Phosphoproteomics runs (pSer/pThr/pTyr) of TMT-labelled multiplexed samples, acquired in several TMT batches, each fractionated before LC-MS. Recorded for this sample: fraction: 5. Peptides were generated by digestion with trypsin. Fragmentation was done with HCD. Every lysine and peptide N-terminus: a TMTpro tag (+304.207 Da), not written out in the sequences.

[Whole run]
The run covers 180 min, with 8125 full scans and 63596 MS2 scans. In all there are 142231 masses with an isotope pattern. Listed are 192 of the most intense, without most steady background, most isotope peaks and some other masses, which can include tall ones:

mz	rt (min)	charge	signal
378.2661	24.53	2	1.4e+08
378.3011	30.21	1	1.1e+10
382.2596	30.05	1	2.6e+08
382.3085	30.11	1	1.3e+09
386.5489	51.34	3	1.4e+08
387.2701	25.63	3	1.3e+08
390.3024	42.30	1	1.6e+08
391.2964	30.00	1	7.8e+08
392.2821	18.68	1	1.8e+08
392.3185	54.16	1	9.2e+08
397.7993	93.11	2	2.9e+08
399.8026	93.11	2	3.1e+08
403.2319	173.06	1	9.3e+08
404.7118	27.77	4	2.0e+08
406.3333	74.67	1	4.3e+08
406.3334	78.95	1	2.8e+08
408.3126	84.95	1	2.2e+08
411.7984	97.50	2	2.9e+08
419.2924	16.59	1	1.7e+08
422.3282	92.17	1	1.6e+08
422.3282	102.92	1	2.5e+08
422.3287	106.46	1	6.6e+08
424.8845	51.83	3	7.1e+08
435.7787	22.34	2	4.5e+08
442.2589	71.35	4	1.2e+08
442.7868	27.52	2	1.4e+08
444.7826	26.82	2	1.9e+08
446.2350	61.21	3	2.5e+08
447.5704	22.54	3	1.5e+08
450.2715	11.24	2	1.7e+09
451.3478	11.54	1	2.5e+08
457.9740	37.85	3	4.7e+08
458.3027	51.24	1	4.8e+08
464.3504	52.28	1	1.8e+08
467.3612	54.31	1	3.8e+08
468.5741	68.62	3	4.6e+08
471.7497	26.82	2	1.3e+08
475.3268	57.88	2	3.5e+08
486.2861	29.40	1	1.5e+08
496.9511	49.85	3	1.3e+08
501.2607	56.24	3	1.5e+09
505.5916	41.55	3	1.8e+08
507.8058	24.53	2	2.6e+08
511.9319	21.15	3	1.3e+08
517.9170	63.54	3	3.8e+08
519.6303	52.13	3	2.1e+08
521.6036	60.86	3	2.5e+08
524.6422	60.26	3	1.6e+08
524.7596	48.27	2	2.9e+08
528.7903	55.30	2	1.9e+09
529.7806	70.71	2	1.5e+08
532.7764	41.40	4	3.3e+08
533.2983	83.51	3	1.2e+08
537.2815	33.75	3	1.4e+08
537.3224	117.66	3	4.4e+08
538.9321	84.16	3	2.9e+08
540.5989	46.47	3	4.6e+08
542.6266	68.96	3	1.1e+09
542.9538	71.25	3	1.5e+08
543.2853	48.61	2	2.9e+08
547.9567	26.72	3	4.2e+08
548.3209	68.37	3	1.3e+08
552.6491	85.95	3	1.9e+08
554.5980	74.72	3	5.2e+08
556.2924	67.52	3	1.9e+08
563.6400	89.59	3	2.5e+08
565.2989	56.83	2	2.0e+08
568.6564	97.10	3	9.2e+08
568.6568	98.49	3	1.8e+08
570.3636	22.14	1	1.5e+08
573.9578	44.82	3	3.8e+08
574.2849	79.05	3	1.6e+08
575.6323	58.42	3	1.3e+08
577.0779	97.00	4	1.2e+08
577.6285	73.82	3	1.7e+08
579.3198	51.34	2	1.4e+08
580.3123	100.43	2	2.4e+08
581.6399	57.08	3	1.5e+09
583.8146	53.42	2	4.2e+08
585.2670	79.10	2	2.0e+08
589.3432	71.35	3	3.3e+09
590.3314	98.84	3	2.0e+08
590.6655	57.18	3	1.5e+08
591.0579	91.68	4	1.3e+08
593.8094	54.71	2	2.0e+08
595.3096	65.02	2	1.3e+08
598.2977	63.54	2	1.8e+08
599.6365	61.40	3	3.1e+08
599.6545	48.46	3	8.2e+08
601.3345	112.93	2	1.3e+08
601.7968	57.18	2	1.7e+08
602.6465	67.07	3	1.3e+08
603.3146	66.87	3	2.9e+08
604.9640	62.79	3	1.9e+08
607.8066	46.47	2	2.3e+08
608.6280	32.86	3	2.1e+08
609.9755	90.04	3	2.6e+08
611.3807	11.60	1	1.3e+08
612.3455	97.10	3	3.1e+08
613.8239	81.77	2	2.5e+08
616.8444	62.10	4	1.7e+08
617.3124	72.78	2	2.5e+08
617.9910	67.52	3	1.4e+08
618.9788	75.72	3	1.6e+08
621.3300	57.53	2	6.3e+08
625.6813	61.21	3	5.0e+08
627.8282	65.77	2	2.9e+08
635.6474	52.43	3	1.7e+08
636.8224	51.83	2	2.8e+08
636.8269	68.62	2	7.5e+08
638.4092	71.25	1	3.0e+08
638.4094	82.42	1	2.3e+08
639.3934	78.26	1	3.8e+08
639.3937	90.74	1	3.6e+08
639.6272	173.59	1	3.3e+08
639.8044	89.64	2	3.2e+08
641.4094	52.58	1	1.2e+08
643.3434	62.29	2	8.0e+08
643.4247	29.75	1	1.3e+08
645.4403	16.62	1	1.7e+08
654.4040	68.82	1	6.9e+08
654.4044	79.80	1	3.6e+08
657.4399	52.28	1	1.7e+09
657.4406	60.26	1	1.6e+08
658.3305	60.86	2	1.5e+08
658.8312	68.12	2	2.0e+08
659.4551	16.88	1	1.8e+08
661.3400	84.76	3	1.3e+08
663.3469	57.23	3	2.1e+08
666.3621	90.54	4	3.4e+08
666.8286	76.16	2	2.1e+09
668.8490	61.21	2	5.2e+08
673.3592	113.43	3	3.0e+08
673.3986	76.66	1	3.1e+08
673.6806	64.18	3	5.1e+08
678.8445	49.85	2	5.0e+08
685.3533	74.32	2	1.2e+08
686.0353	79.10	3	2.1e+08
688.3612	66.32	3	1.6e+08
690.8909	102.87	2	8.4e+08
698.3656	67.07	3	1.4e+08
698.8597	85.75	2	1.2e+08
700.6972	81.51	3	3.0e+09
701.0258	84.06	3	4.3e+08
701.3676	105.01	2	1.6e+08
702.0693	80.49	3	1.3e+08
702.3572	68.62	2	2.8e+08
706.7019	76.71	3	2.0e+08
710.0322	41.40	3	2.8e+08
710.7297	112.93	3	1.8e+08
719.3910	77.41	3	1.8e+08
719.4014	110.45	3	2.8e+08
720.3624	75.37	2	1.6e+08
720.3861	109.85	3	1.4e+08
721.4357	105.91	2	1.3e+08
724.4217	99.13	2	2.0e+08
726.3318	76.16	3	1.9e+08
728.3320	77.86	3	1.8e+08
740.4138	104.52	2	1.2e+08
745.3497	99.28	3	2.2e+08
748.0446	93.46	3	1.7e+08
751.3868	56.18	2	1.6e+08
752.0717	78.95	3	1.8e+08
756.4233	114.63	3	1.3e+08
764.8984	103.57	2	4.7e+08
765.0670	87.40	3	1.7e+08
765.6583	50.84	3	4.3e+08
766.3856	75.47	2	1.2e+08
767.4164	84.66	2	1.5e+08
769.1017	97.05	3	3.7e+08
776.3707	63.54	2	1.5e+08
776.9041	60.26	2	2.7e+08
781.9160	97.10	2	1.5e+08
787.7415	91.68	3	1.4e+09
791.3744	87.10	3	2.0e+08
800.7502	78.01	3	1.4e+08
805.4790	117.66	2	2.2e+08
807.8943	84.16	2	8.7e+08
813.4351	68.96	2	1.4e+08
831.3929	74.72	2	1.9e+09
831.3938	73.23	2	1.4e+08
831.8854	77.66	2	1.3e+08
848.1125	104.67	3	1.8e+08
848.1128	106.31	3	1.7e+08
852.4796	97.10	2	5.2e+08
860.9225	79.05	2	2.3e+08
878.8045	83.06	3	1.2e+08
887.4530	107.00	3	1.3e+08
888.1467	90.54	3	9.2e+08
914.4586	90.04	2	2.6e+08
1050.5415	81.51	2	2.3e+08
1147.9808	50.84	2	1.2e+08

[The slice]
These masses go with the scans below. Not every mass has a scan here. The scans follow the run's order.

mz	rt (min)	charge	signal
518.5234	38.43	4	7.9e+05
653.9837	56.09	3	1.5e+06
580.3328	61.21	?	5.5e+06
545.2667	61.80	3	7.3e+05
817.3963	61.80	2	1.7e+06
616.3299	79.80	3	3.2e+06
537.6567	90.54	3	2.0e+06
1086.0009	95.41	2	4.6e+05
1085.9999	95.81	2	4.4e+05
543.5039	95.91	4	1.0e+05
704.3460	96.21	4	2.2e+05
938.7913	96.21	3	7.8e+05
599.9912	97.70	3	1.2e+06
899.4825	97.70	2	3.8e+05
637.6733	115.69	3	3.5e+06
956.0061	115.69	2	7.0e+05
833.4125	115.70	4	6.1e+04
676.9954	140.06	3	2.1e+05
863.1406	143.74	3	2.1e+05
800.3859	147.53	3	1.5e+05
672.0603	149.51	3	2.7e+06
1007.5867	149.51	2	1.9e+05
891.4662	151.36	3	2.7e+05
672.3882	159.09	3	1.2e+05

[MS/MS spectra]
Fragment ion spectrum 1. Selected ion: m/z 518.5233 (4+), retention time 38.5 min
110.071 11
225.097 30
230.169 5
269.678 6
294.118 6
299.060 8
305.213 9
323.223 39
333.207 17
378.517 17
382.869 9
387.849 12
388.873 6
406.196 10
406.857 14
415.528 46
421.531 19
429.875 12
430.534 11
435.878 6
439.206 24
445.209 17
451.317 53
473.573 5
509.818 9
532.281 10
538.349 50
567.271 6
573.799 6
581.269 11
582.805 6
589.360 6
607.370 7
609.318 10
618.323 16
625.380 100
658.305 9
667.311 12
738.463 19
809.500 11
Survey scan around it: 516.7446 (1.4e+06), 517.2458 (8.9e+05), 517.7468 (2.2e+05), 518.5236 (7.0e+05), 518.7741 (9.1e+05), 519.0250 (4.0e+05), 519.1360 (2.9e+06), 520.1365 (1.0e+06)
Annotated peaks: y1 +K = 451.317 | y2 +S = 538.349 | y2^2 = 269.678 | y3 +S = 625.380 | y4 +I = 738.463 | y5 +A = 809.500 | b7^2 = 581.269 | b7^3 = 387.849 | b8^3 +T = 421.531 | b9^2 +A = 667.311 | b9^3 = 445.209 | y3-18 = 607.370 | b7-98^2 = 532.281 | b8-98^2 = 582.805 | b9-98^2 = 618.323 | b9-18^2 = 658.305 | internal HS = 225.097 | H immonium = 110.071 | tag ion = 305.213
Possible sequences:
#1 S(ph)HSLSQHTAISSK, low, 40%
#2 SHS(ph)LSQHTAISSK, very low, 35%
#3 SHSLS(ph)QHTAISSK, very low, 20%

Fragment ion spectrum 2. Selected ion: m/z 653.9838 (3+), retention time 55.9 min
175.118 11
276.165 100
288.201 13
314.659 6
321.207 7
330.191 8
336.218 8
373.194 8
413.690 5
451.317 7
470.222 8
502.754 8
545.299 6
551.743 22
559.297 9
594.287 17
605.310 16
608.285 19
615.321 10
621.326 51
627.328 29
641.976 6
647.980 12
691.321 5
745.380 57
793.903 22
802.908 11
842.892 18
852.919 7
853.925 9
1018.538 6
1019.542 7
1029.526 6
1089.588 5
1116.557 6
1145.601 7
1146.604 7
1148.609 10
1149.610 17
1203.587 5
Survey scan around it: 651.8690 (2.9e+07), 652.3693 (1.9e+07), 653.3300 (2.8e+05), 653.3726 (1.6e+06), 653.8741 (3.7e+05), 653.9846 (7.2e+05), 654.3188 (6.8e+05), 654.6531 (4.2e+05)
Annotated peaks: y1 +R = 175.118 | y2 +T = 276.165 | y7 = 745.380 | y7^2 = 373.194 | y10 +GNL = 1029.526 | y11 +S = 1116.557 | y12 +S = 1203.587 | b2^2 +RS(ph) = 314.659 | b7^2 = 551.743 | b8^2 +L = 608.285 | b13^2 = 842.892 | b3-98^2 = 330.191 | b4-18^2 = 413.690 | b7-98^2 = 502.754 | b8-98^2 = 559.297 | b10-18^2 = 691.321 | b13-98^2 = 793.903 | precursor-98^3 = 621.326 | precursor-18^3 = 647.980 | internal PSVAD = 470.222
Possible sequences:
#1 RS(ph)ESSGNLPSVADTR, very high, 98%

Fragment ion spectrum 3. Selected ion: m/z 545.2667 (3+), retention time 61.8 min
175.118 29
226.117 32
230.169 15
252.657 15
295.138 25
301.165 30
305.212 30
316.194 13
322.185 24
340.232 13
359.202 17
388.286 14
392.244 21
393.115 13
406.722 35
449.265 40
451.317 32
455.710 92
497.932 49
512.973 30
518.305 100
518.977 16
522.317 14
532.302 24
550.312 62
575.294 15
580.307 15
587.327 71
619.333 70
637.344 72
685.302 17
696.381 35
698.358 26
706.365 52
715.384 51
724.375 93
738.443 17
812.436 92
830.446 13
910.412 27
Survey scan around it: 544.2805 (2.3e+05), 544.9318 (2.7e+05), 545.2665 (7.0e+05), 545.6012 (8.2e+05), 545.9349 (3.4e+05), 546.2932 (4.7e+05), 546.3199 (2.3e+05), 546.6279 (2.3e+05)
Annotated peaks: y1 +R = 175.118 | y2 +F = 322.185 | y4 +PV = 518.305 | y5 +S(ph) = 685.302 | y7 +PQ = 910.412 | y7^2 = 455.710 | b1 +S = 392.244 | b2 +G = 449.265 | b3 +T = 550.312 | b4 +S = 637.344 | b5 +S = 724.375 | y5-98 = 587.327 | y6-98 = 715.384 | y7-98 = 812.436 | y7-98^2 = 406.722 | b3-18 = 532.302 | b4-18 = 619.333 | b5-18 = 706.365 | a3 = 522.317 | a5 = 696.381 | internal PQ = 226.117 | internal PQS(ph) = 393.115 | tag ion = 305.212
Possible sequences:
#1 SGTSSPQS(ph)PVFR, very high, 99%

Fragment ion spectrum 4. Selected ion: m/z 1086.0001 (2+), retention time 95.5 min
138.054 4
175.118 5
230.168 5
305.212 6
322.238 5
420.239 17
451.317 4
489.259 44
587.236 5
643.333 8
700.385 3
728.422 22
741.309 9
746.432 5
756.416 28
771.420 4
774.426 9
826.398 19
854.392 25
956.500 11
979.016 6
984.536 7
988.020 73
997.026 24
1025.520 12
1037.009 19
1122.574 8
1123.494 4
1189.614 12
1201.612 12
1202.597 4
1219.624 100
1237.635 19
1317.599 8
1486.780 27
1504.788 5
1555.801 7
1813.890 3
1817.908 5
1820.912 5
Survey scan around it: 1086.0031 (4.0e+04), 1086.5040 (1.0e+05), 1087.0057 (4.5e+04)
Annotated peaks: y1 +R = 175.118 | y5 = 700.385 | y6 +A = 771.420 | y8 +AN = 956.500 | y9 +S(ph) = 1123.494 | y11 +PP = 1317.599 | b1 +D = 420.239 | b2 +S(ph) = 587.236 | b4 +PG = 741.309 | b5 +I = 854.392 | y9-98 = 1025.520 | y10-98 = 1122.574 | y11-98 = 1219.624 | y14-98 = 1486.780 | b2-98 = 489.259 | b4-98 = 643.333 | b5-98 = 756.416 | a5 = 826.398 | precursor-98^2 = 1037.009 | tag ion = 305.212
Possible sequences:
#1 DS(ph)PGIPPS(ph)ANAHQLFR, very high, 99%

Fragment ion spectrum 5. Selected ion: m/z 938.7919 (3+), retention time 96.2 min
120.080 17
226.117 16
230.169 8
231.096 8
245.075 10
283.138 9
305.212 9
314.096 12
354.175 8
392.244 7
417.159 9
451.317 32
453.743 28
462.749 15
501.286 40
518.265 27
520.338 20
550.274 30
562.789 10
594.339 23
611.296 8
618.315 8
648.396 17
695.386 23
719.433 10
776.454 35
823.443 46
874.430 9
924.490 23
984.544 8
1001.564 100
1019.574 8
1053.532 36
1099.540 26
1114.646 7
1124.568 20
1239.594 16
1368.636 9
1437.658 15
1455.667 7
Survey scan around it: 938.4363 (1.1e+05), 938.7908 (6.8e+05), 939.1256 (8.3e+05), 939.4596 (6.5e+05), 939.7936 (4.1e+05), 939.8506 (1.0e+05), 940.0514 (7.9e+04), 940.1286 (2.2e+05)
Annotated peaks: y1 +K = 451.317 | y2 +S(ph) = 618.315 | y5 +GAQ = 874.430 | y7 +PQ = 1099.540 | y7^2 = 550.274 | b1 +S = 392.244 | b3 +TT = 594.339 | b4 +T = 695.386 | b5 +Q = 823.443 | b6 +T = 924.490 | b7 +E = 1053.532 | b8 +A = 1124.568 | b9 +D = 1239.594 | b10 +E = 1368.636 | b11 +S = 1455.667 | y2-98 = 520.338 | y3-98 = 648.396 | y4-98 = 719.433 | y5-98 = 776.454 | y7-98 = 1001.564 | y7-98^2 = 501.286 | y8-98 = 1114.646 | b11-18 = 1437.658 | internal PQ = 226.117 | internal TE = 231.096 | internal DE = 245.075 | internal PQG = 283.138 | internal PQGA = 354.175 | internal TEAD = 417.159 | F immonium = 120.080 | tag ion = 305.212
Possible sequences:
#1 STTTQTEADESFLPQGAQS(ph)K, very high, 99%

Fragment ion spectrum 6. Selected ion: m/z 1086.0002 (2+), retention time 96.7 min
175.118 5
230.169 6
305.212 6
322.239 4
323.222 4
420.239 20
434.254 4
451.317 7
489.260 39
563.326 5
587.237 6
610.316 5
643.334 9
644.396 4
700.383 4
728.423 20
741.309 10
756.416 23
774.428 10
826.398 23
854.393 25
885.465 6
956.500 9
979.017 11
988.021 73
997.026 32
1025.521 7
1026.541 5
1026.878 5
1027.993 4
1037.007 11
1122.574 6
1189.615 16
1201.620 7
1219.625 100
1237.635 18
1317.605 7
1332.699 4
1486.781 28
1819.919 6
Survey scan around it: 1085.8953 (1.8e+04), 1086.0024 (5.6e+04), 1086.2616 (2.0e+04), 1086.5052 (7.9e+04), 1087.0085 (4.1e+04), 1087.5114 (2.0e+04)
Same precursor as scan 4. The peaks in common include scan 4's b1, b2, b4, b5, y1, y5, y8 and y11.
Annotated peaks: y1 +R = 175.118 | y4 +QLF = 563.326 | y5 +H = 700.383 | y7 +NA = 885.465 | y8 +A = 956.500 | y11 +PPS(ph) = 1317.605 | b1 +D = 420.239 | b2 +S(ph) = 587.237 | b4 +PG = 741.309 | b5 +I = 854.393 | y9-98 = 1025.521 | y10-98 = 1122.574 | y11-98 = 1219.625 | y11-98^2 = 610.316 | y12-98 = 1332.699 | y14-98 = 1486.781 | b2-98 = 489.260 | b4-98 = 643.334 | b5-98 = 756.416 | a5 = 826.398 | precursor-98^2 = 1037.007 | tag ion = 305.212
Possible sequences:
#1 DS(ph)PGIPPS(ph)ANAHQLFR, very high, 99%

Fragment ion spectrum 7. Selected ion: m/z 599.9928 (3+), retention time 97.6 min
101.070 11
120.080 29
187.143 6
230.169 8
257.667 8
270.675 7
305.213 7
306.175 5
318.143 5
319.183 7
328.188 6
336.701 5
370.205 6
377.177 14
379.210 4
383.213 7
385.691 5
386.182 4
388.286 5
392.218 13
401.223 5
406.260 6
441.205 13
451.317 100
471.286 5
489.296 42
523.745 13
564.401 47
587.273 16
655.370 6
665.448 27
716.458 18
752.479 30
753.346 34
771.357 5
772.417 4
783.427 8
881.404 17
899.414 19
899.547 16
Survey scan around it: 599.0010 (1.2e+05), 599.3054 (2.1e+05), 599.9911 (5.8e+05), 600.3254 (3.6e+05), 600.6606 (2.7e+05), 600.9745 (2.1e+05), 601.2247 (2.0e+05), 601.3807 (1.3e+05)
Annotated peaks: y1 +K = 451.317 | y2 +L = 564.401 | y3 +T = 665.448 | y4 +S = 752.479 | y5 +F = 899.547 | b1 +T = 406.260 | b2 +T(ph) = 587.273 | b4 +PS = 771.357 | b5 +Q = 899.414 | b2-98 = 489.296 | b4-18 = 753.346 | b5-18 = 881.404 | Q immonium = 101.070 | F immonium = 120.080 | tag ion = 305.213
Possible sequences:
#1 TT(ph)PSQFSTLK, very high, 98%

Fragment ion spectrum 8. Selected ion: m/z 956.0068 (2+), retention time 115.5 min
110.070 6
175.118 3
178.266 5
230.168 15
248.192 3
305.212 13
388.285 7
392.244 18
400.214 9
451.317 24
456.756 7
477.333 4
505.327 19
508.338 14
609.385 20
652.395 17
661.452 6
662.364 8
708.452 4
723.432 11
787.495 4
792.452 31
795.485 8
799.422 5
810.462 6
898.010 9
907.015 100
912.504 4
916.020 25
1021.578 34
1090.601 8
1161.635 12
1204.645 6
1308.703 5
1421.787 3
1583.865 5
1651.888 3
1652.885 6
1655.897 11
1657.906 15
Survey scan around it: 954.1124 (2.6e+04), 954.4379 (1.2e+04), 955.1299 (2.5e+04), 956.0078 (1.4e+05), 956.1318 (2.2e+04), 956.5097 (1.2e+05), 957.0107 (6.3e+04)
Annotated peaks: y1 +K = 451.317 | y2 +G = 508.338 | y3 +T = 609.385 | y4 +V = 708.452 | y5 +S = 795.485 | y7 +PE = 1021.578 | b1 +S = 392.244 | b2 +I = 505.327 | b3 +F = 652.395 | b4 +A = 723.432 | y8-98 = 1090.601 | y9-98 = 1161.635 | y10-98 = 1308.703 | y11-98 = 1421.787 | b5-98 = 792.452 | b9-98 = 1204.645 | a2 = 477.333 | precursor-98^2 = 907.015 | tag ion = 305.212
Possible sequences:
#1 SIFAS(ph)PESVTGK, very high, 99%

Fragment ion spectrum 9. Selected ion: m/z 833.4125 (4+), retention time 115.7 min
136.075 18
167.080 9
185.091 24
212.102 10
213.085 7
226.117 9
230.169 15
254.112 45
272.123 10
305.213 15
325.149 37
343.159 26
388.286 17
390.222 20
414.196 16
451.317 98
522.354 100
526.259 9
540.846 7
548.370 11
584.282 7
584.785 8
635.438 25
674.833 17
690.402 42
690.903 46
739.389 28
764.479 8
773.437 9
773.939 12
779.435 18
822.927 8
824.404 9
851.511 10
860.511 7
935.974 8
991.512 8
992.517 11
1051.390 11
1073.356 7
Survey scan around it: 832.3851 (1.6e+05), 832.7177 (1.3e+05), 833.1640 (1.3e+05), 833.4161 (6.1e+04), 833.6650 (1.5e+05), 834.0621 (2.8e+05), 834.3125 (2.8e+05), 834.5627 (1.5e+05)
Annotated peaks: y1 +K = 451.317 | y2 +A = 522.354 | y3 +I = 635.438 | y4 +E = 764.479 | y5 +S = 851.511 | b4^2 = 540.846 | b7^2 +S(ph)TE = 739.389 | b7-98^2 = 690.402 | Y immonium = 136.075 | tag ion = 305.213 | b7-98^2+i = 690.903
Possible sequences:
#1 ETKLS(ph)TEPS(ph)PEFSNYSEIAK isolated at M+1, very low, 35%
#2 ETKLST(ph)EPS(ph)PEFSNYSEIAK isolated at M+1, very low, 15%
#3 ETKLS(ph)TEPSPEFS(ph)NYSEIAK isolated at M+1, very low, 15%
#4 ETKLST(ph)EPSPEFS(ph)NYSEIAK isolated at M+1, very low, 5%

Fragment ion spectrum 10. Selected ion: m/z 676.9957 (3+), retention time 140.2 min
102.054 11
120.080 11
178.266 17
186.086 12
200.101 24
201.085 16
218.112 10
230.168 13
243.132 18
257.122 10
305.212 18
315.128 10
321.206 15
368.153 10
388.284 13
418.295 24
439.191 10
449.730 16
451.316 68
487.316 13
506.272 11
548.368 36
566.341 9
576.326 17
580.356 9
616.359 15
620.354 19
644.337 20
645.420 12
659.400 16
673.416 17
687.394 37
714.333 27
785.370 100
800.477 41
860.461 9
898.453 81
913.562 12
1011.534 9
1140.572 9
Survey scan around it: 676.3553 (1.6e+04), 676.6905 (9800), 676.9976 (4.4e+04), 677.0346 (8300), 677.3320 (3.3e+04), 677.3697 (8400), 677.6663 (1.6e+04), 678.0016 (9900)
Annotated peaks: y2 +QA = 218.112 | b3 +S(ph)IE = 714.333 | b4 +A = 785.370 | b5 +L = 898.453 | b6 +L = 1011.534 | b7 +E = 1140.572 | y2-18 = 200.101 | y2-17 = 201.085 | b2-98 = 487.316 | b3-98 = 616.359 | b4-98 = 687.394 | b5-98 = 800.477 | b6-98 = 913.562 | precursor-98^3 = 644.337 | internal GQ = 186.086 | internal IE = 243.132 | internal AGQ = 257.122 | internal AQD = 315.128 | E immonium = 102.054 | tag ion = 305.212
Possible sequences:
#1 S(ph)IEALLEAGQAQDTQA, high, 85%

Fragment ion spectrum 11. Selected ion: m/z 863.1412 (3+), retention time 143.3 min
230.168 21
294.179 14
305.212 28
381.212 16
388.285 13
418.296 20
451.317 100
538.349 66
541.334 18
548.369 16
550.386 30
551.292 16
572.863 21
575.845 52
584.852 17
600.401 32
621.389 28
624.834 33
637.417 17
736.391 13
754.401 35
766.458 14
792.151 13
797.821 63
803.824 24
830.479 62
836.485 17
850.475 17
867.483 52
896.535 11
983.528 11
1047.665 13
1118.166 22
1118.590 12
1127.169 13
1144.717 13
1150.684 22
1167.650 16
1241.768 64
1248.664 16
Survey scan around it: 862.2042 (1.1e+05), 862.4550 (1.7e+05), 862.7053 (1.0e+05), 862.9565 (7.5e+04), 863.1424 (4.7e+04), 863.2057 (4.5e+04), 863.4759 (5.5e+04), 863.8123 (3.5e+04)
Annotated peaks: y1 +K = 451.317 | y2 +V = 550.386 | y7 = 1047.665 | y8 +P = 1144.717 | y8^2 = 572.863 | y9 +P = 1241.768 | y9^2 = 621.389 | b1 +L = 418.296 | y14-98^2 = 896.535 | b3-98 = 600.401 | b7-98^2 = 541.334 | b8-98 = 1248.664 | b8-98^2 = 624.834 | precursor-98^3 = 830.479 | tag ion = 305.212
Possible sequences:
#1 LLS(ph)PLRDS(ph)PPPTSLVVK, very high, 98%

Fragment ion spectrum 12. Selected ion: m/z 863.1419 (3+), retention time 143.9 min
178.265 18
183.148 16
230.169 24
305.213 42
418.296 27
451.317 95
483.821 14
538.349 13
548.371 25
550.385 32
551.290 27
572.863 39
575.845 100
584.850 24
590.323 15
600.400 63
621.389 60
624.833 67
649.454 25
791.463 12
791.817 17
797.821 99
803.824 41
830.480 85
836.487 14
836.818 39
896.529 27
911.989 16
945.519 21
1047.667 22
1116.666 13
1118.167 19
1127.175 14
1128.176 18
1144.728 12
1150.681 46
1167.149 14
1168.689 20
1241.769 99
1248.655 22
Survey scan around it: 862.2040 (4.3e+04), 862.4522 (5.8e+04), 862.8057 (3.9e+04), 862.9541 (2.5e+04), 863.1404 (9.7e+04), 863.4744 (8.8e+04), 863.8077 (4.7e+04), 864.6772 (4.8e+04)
The same precursor as scan 11. Recurring here: that scan's b1, y1, y2, y7, y8, y8^2, y9 and y9^2.
Annotated peaks: y1 +K = 451.317 | y2 +V = 550.385 | y3 +V = 649.454 | y7 = 1047.667 | y8 +P = 1144.728 | y8^2 = 572.863 | y9 +P = 1241.769 | y9^2 = 621.389 | y14^2 = 945.519 | b1 +L = 418.296 | b7^2 = 590.323 | y12-98^2 = 791.463 | y14-98^2 = 896.529 | b3-98 = 600.400 | b6-98^2 = 483.821 | b8-98 = 1248.655 | b8-98^2 = 624.833 | precursor-98^3 = 830.480 | tag ion = 305.213
Possible sequences:
#1 LLS(ph)PLRDS(ph)PPPTSLVVK, very high, 98%

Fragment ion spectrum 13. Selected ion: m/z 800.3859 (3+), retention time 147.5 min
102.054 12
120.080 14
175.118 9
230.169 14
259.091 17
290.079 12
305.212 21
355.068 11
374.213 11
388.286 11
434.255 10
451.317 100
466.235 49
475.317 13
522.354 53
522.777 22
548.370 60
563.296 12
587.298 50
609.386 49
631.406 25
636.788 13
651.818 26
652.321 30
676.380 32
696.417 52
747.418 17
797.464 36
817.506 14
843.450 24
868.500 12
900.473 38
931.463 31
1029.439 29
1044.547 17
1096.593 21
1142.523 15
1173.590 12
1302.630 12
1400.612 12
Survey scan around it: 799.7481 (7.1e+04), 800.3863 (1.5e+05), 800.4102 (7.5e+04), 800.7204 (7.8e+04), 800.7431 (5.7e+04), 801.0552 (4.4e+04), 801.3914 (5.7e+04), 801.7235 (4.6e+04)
Annotated peaks: y1 +K = 451.317 | y2 +A = 522.354 | y3 +S = 609.386 | y4 +S = 696.417 | y5 +T = 797.464 | y6 +A = 868.500 | b1 +E = 434.255 | b2 +E = 563.296 | b3 +L = 676.380 | b4 +A = 747.418 | b6 +S(ph)D = 1029.439 | b7 +L = 1142.523 | b9 +EE = 1400.612 | b6-98 = 931.463 | b7-98 = 1044.547 | b8-98 = 1173.590 | b9-98 = 1302.630 | internal EE = 259.091 | E immonium = 102.054 | tag ion = 305.212
Possible sequences:
#1 EELAS(ph)DLEEMATSSAK, very high, 99%

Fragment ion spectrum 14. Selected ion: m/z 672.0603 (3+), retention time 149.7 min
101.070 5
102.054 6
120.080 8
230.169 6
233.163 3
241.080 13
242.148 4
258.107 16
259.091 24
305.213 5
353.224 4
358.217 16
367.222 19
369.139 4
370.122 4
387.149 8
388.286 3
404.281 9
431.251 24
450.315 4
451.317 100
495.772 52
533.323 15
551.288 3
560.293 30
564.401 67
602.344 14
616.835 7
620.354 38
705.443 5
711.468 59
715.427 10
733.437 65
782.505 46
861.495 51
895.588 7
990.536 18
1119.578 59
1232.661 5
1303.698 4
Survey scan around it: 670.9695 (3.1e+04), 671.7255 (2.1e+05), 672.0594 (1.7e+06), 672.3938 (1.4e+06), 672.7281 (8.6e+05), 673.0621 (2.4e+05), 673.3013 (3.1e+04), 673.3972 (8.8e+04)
Annotated peaks: y1 +K = 451.317 | y2 +L = 564.401 | y3 +F = 711.468 | y4 +A = 782.505 | y5 +I = 895.588 | b1 +V = 404.281 | b2 +E = 533.323 | b3 +S = 620.354 | b4 +L = 733.437 | b5 +Q = 861.495 | b6 +E = 990.536 | b7 +E = 1119.578 | b8 +I = 1232.661 | b9 +A = 1303.698 | b3-18 = 602.344 | b4-18 = 715.427 | a4 = 705.443 | internal EE-18 = 241.080 | internal LQ = 242.148 | internal QE = 258.107 | internal EE = 259.091 | internal QEE-18 = 369.139 | internal QEE = 387.149 | Q immonium = 101.070 | E immonium = 102.054 | F immonium = 120.080 | tag ion = 305.213
Possible sequences:
#1 VESLQEEIAFLK, very high, 99%

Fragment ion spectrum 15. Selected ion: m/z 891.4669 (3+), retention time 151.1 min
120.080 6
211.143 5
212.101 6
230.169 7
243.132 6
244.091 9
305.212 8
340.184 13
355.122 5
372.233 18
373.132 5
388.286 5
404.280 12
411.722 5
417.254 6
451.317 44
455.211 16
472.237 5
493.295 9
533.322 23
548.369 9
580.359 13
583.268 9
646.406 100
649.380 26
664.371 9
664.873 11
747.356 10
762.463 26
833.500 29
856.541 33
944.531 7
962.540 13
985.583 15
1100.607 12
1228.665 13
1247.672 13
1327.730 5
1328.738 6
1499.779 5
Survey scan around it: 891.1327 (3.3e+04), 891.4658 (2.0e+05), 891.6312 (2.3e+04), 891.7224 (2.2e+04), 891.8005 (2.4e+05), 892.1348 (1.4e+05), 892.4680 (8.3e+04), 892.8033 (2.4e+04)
Annotated peaks: y1 +K = 451.317 | y2 +E = 580.359 | y3 +S(ph) = 747.356 | b1 +V = 404.280 | b2 +E = 533.322 | b3 +L = 646.406 | b5 +PL = 856.541 | b6 +E = 985.583 | b7 +D = 1100.607 | b8 +Q = 1228.665 | b9 +V = 1327.730 | b11 +GD = 1499.779 | y3-98 = 649.380 | y4-98 = 762.463 | y5-98 = 833.500 | y5-98^2 = 417.254 | y6-98 = 962.540 | y9-98 = 1247.672 | internal LP = 211.143 | internal EL = 243.132 | internal DQ = 244.091 | internal ELP = 340.184 | internal EDQ-18 = 355.122 | internal EDQ = 373.132 | internal PLED = 455.211 | internal PLEDQ = 583.268 | tag ion = 305.212 | b9+i = 1328.738
Possible sequences:
#1 VELPLEDQVGDLEALS(ph)EK, very high, 99%

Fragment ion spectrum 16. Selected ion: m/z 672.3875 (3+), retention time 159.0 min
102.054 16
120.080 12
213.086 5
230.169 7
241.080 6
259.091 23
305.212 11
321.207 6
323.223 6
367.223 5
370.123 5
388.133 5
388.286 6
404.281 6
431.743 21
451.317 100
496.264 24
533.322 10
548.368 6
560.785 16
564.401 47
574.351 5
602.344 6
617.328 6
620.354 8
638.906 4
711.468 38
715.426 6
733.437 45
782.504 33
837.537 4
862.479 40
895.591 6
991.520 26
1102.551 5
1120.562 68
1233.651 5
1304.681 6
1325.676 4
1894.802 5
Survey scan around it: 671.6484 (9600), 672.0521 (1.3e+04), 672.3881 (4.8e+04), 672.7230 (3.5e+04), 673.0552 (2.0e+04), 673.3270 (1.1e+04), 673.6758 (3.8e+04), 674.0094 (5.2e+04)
Against scan 14, this peptide measures about 0.98 Da heavier. The peaks in common include scan 14's b2, b3, b4, y1, y2, y3, y4 and y5. Shifted by that mass: scan 14's b5 to 862.479, b6 to 991.520, b7 to 1120.562, b8 to 1233.651, b9 to 1304.681.
Annotated peaks: y1 +K = 451.317 | y2 +L = 564.401 | y3 +F = 711.468 | y4 +A = 782.504 | y5 +I = 895.591 | b1 +V = 404.281 | b2 +E = 533.322 | b3 +S = 620.354 | b4 +L = 733.437 | b5 +Q(deam) = 862.479 | b6 +E = 991.520 | b7 +E = 1120.562 | b8 +I = 1233.651 | b9 +A = 1304.681 | b3-18 = 602.344 | b4-18 = 715.426 | b7-18 = 1102.551 | internal Q(deam)E-18 = 241.080 | internal Q(deam)E = 259.091 | internal Q(deam)EE-18 = 370.123 | internal Q(deam)EE = 388.133 | E immonium = 102.054 | F immonium = 120.080 | tag ion = 305.212
Possible sequences:
#1 VESLQ(deam)EEIAFLK, very high, 99%

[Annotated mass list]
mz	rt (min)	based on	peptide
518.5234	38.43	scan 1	S(ph)HSLSQHTAISSK (site uncertain)
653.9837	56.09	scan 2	RS(ph)ESSGNLPSVADTR
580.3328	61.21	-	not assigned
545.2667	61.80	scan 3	SGTSSPQS(ph)PVFR
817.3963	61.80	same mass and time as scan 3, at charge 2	SGTSSPQS(ph)PVFR
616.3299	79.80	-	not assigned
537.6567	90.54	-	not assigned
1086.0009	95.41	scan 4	DS(ph)PGIPPS(ph)ANAHQLFR
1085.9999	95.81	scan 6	DS(ph)PGIPPS(ph)ANAHQLFR
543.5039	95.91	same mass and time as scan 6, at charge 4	DS(ph)PGIPPS(ph)ANAHQLFR
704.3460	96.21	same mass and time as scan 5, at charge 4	STTTQTEADESFLPQGAQS(ph)K
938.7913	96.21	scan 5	STTTQTEADESFLPQGAQS(ph)K
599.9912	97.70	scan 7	TT(ph)PSQFSTLK
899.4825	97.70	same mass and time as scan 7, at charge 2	TT(ph)PSQFSTLK
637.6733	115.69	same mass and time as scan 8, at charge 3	SIFAS(ph)PESVTGK
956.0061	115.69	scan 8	SIFAS(ph)PESVTGK
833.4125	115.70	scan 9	ETKLS(ph)TEPS(ph)PEFSNYSEIAK isolated at M+1 (only a guess)
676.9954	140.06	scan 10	S(ph)IEALLEAGQAQDTQA
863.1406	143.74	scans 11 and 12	LLS(ph)PLRDS(ph)PPPTSLVVK
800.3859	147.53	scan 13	EELAS(ph)DLEEMATSSAK
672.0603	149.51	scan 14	VESLQEEIAFLK
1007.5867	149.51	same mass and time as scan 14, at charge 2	VESLQEEIAFLK
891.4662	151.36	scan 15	VELPLEDQVGDLEALS(ph)EK
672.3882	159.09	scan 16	VESLQ(deam)EEIAFLK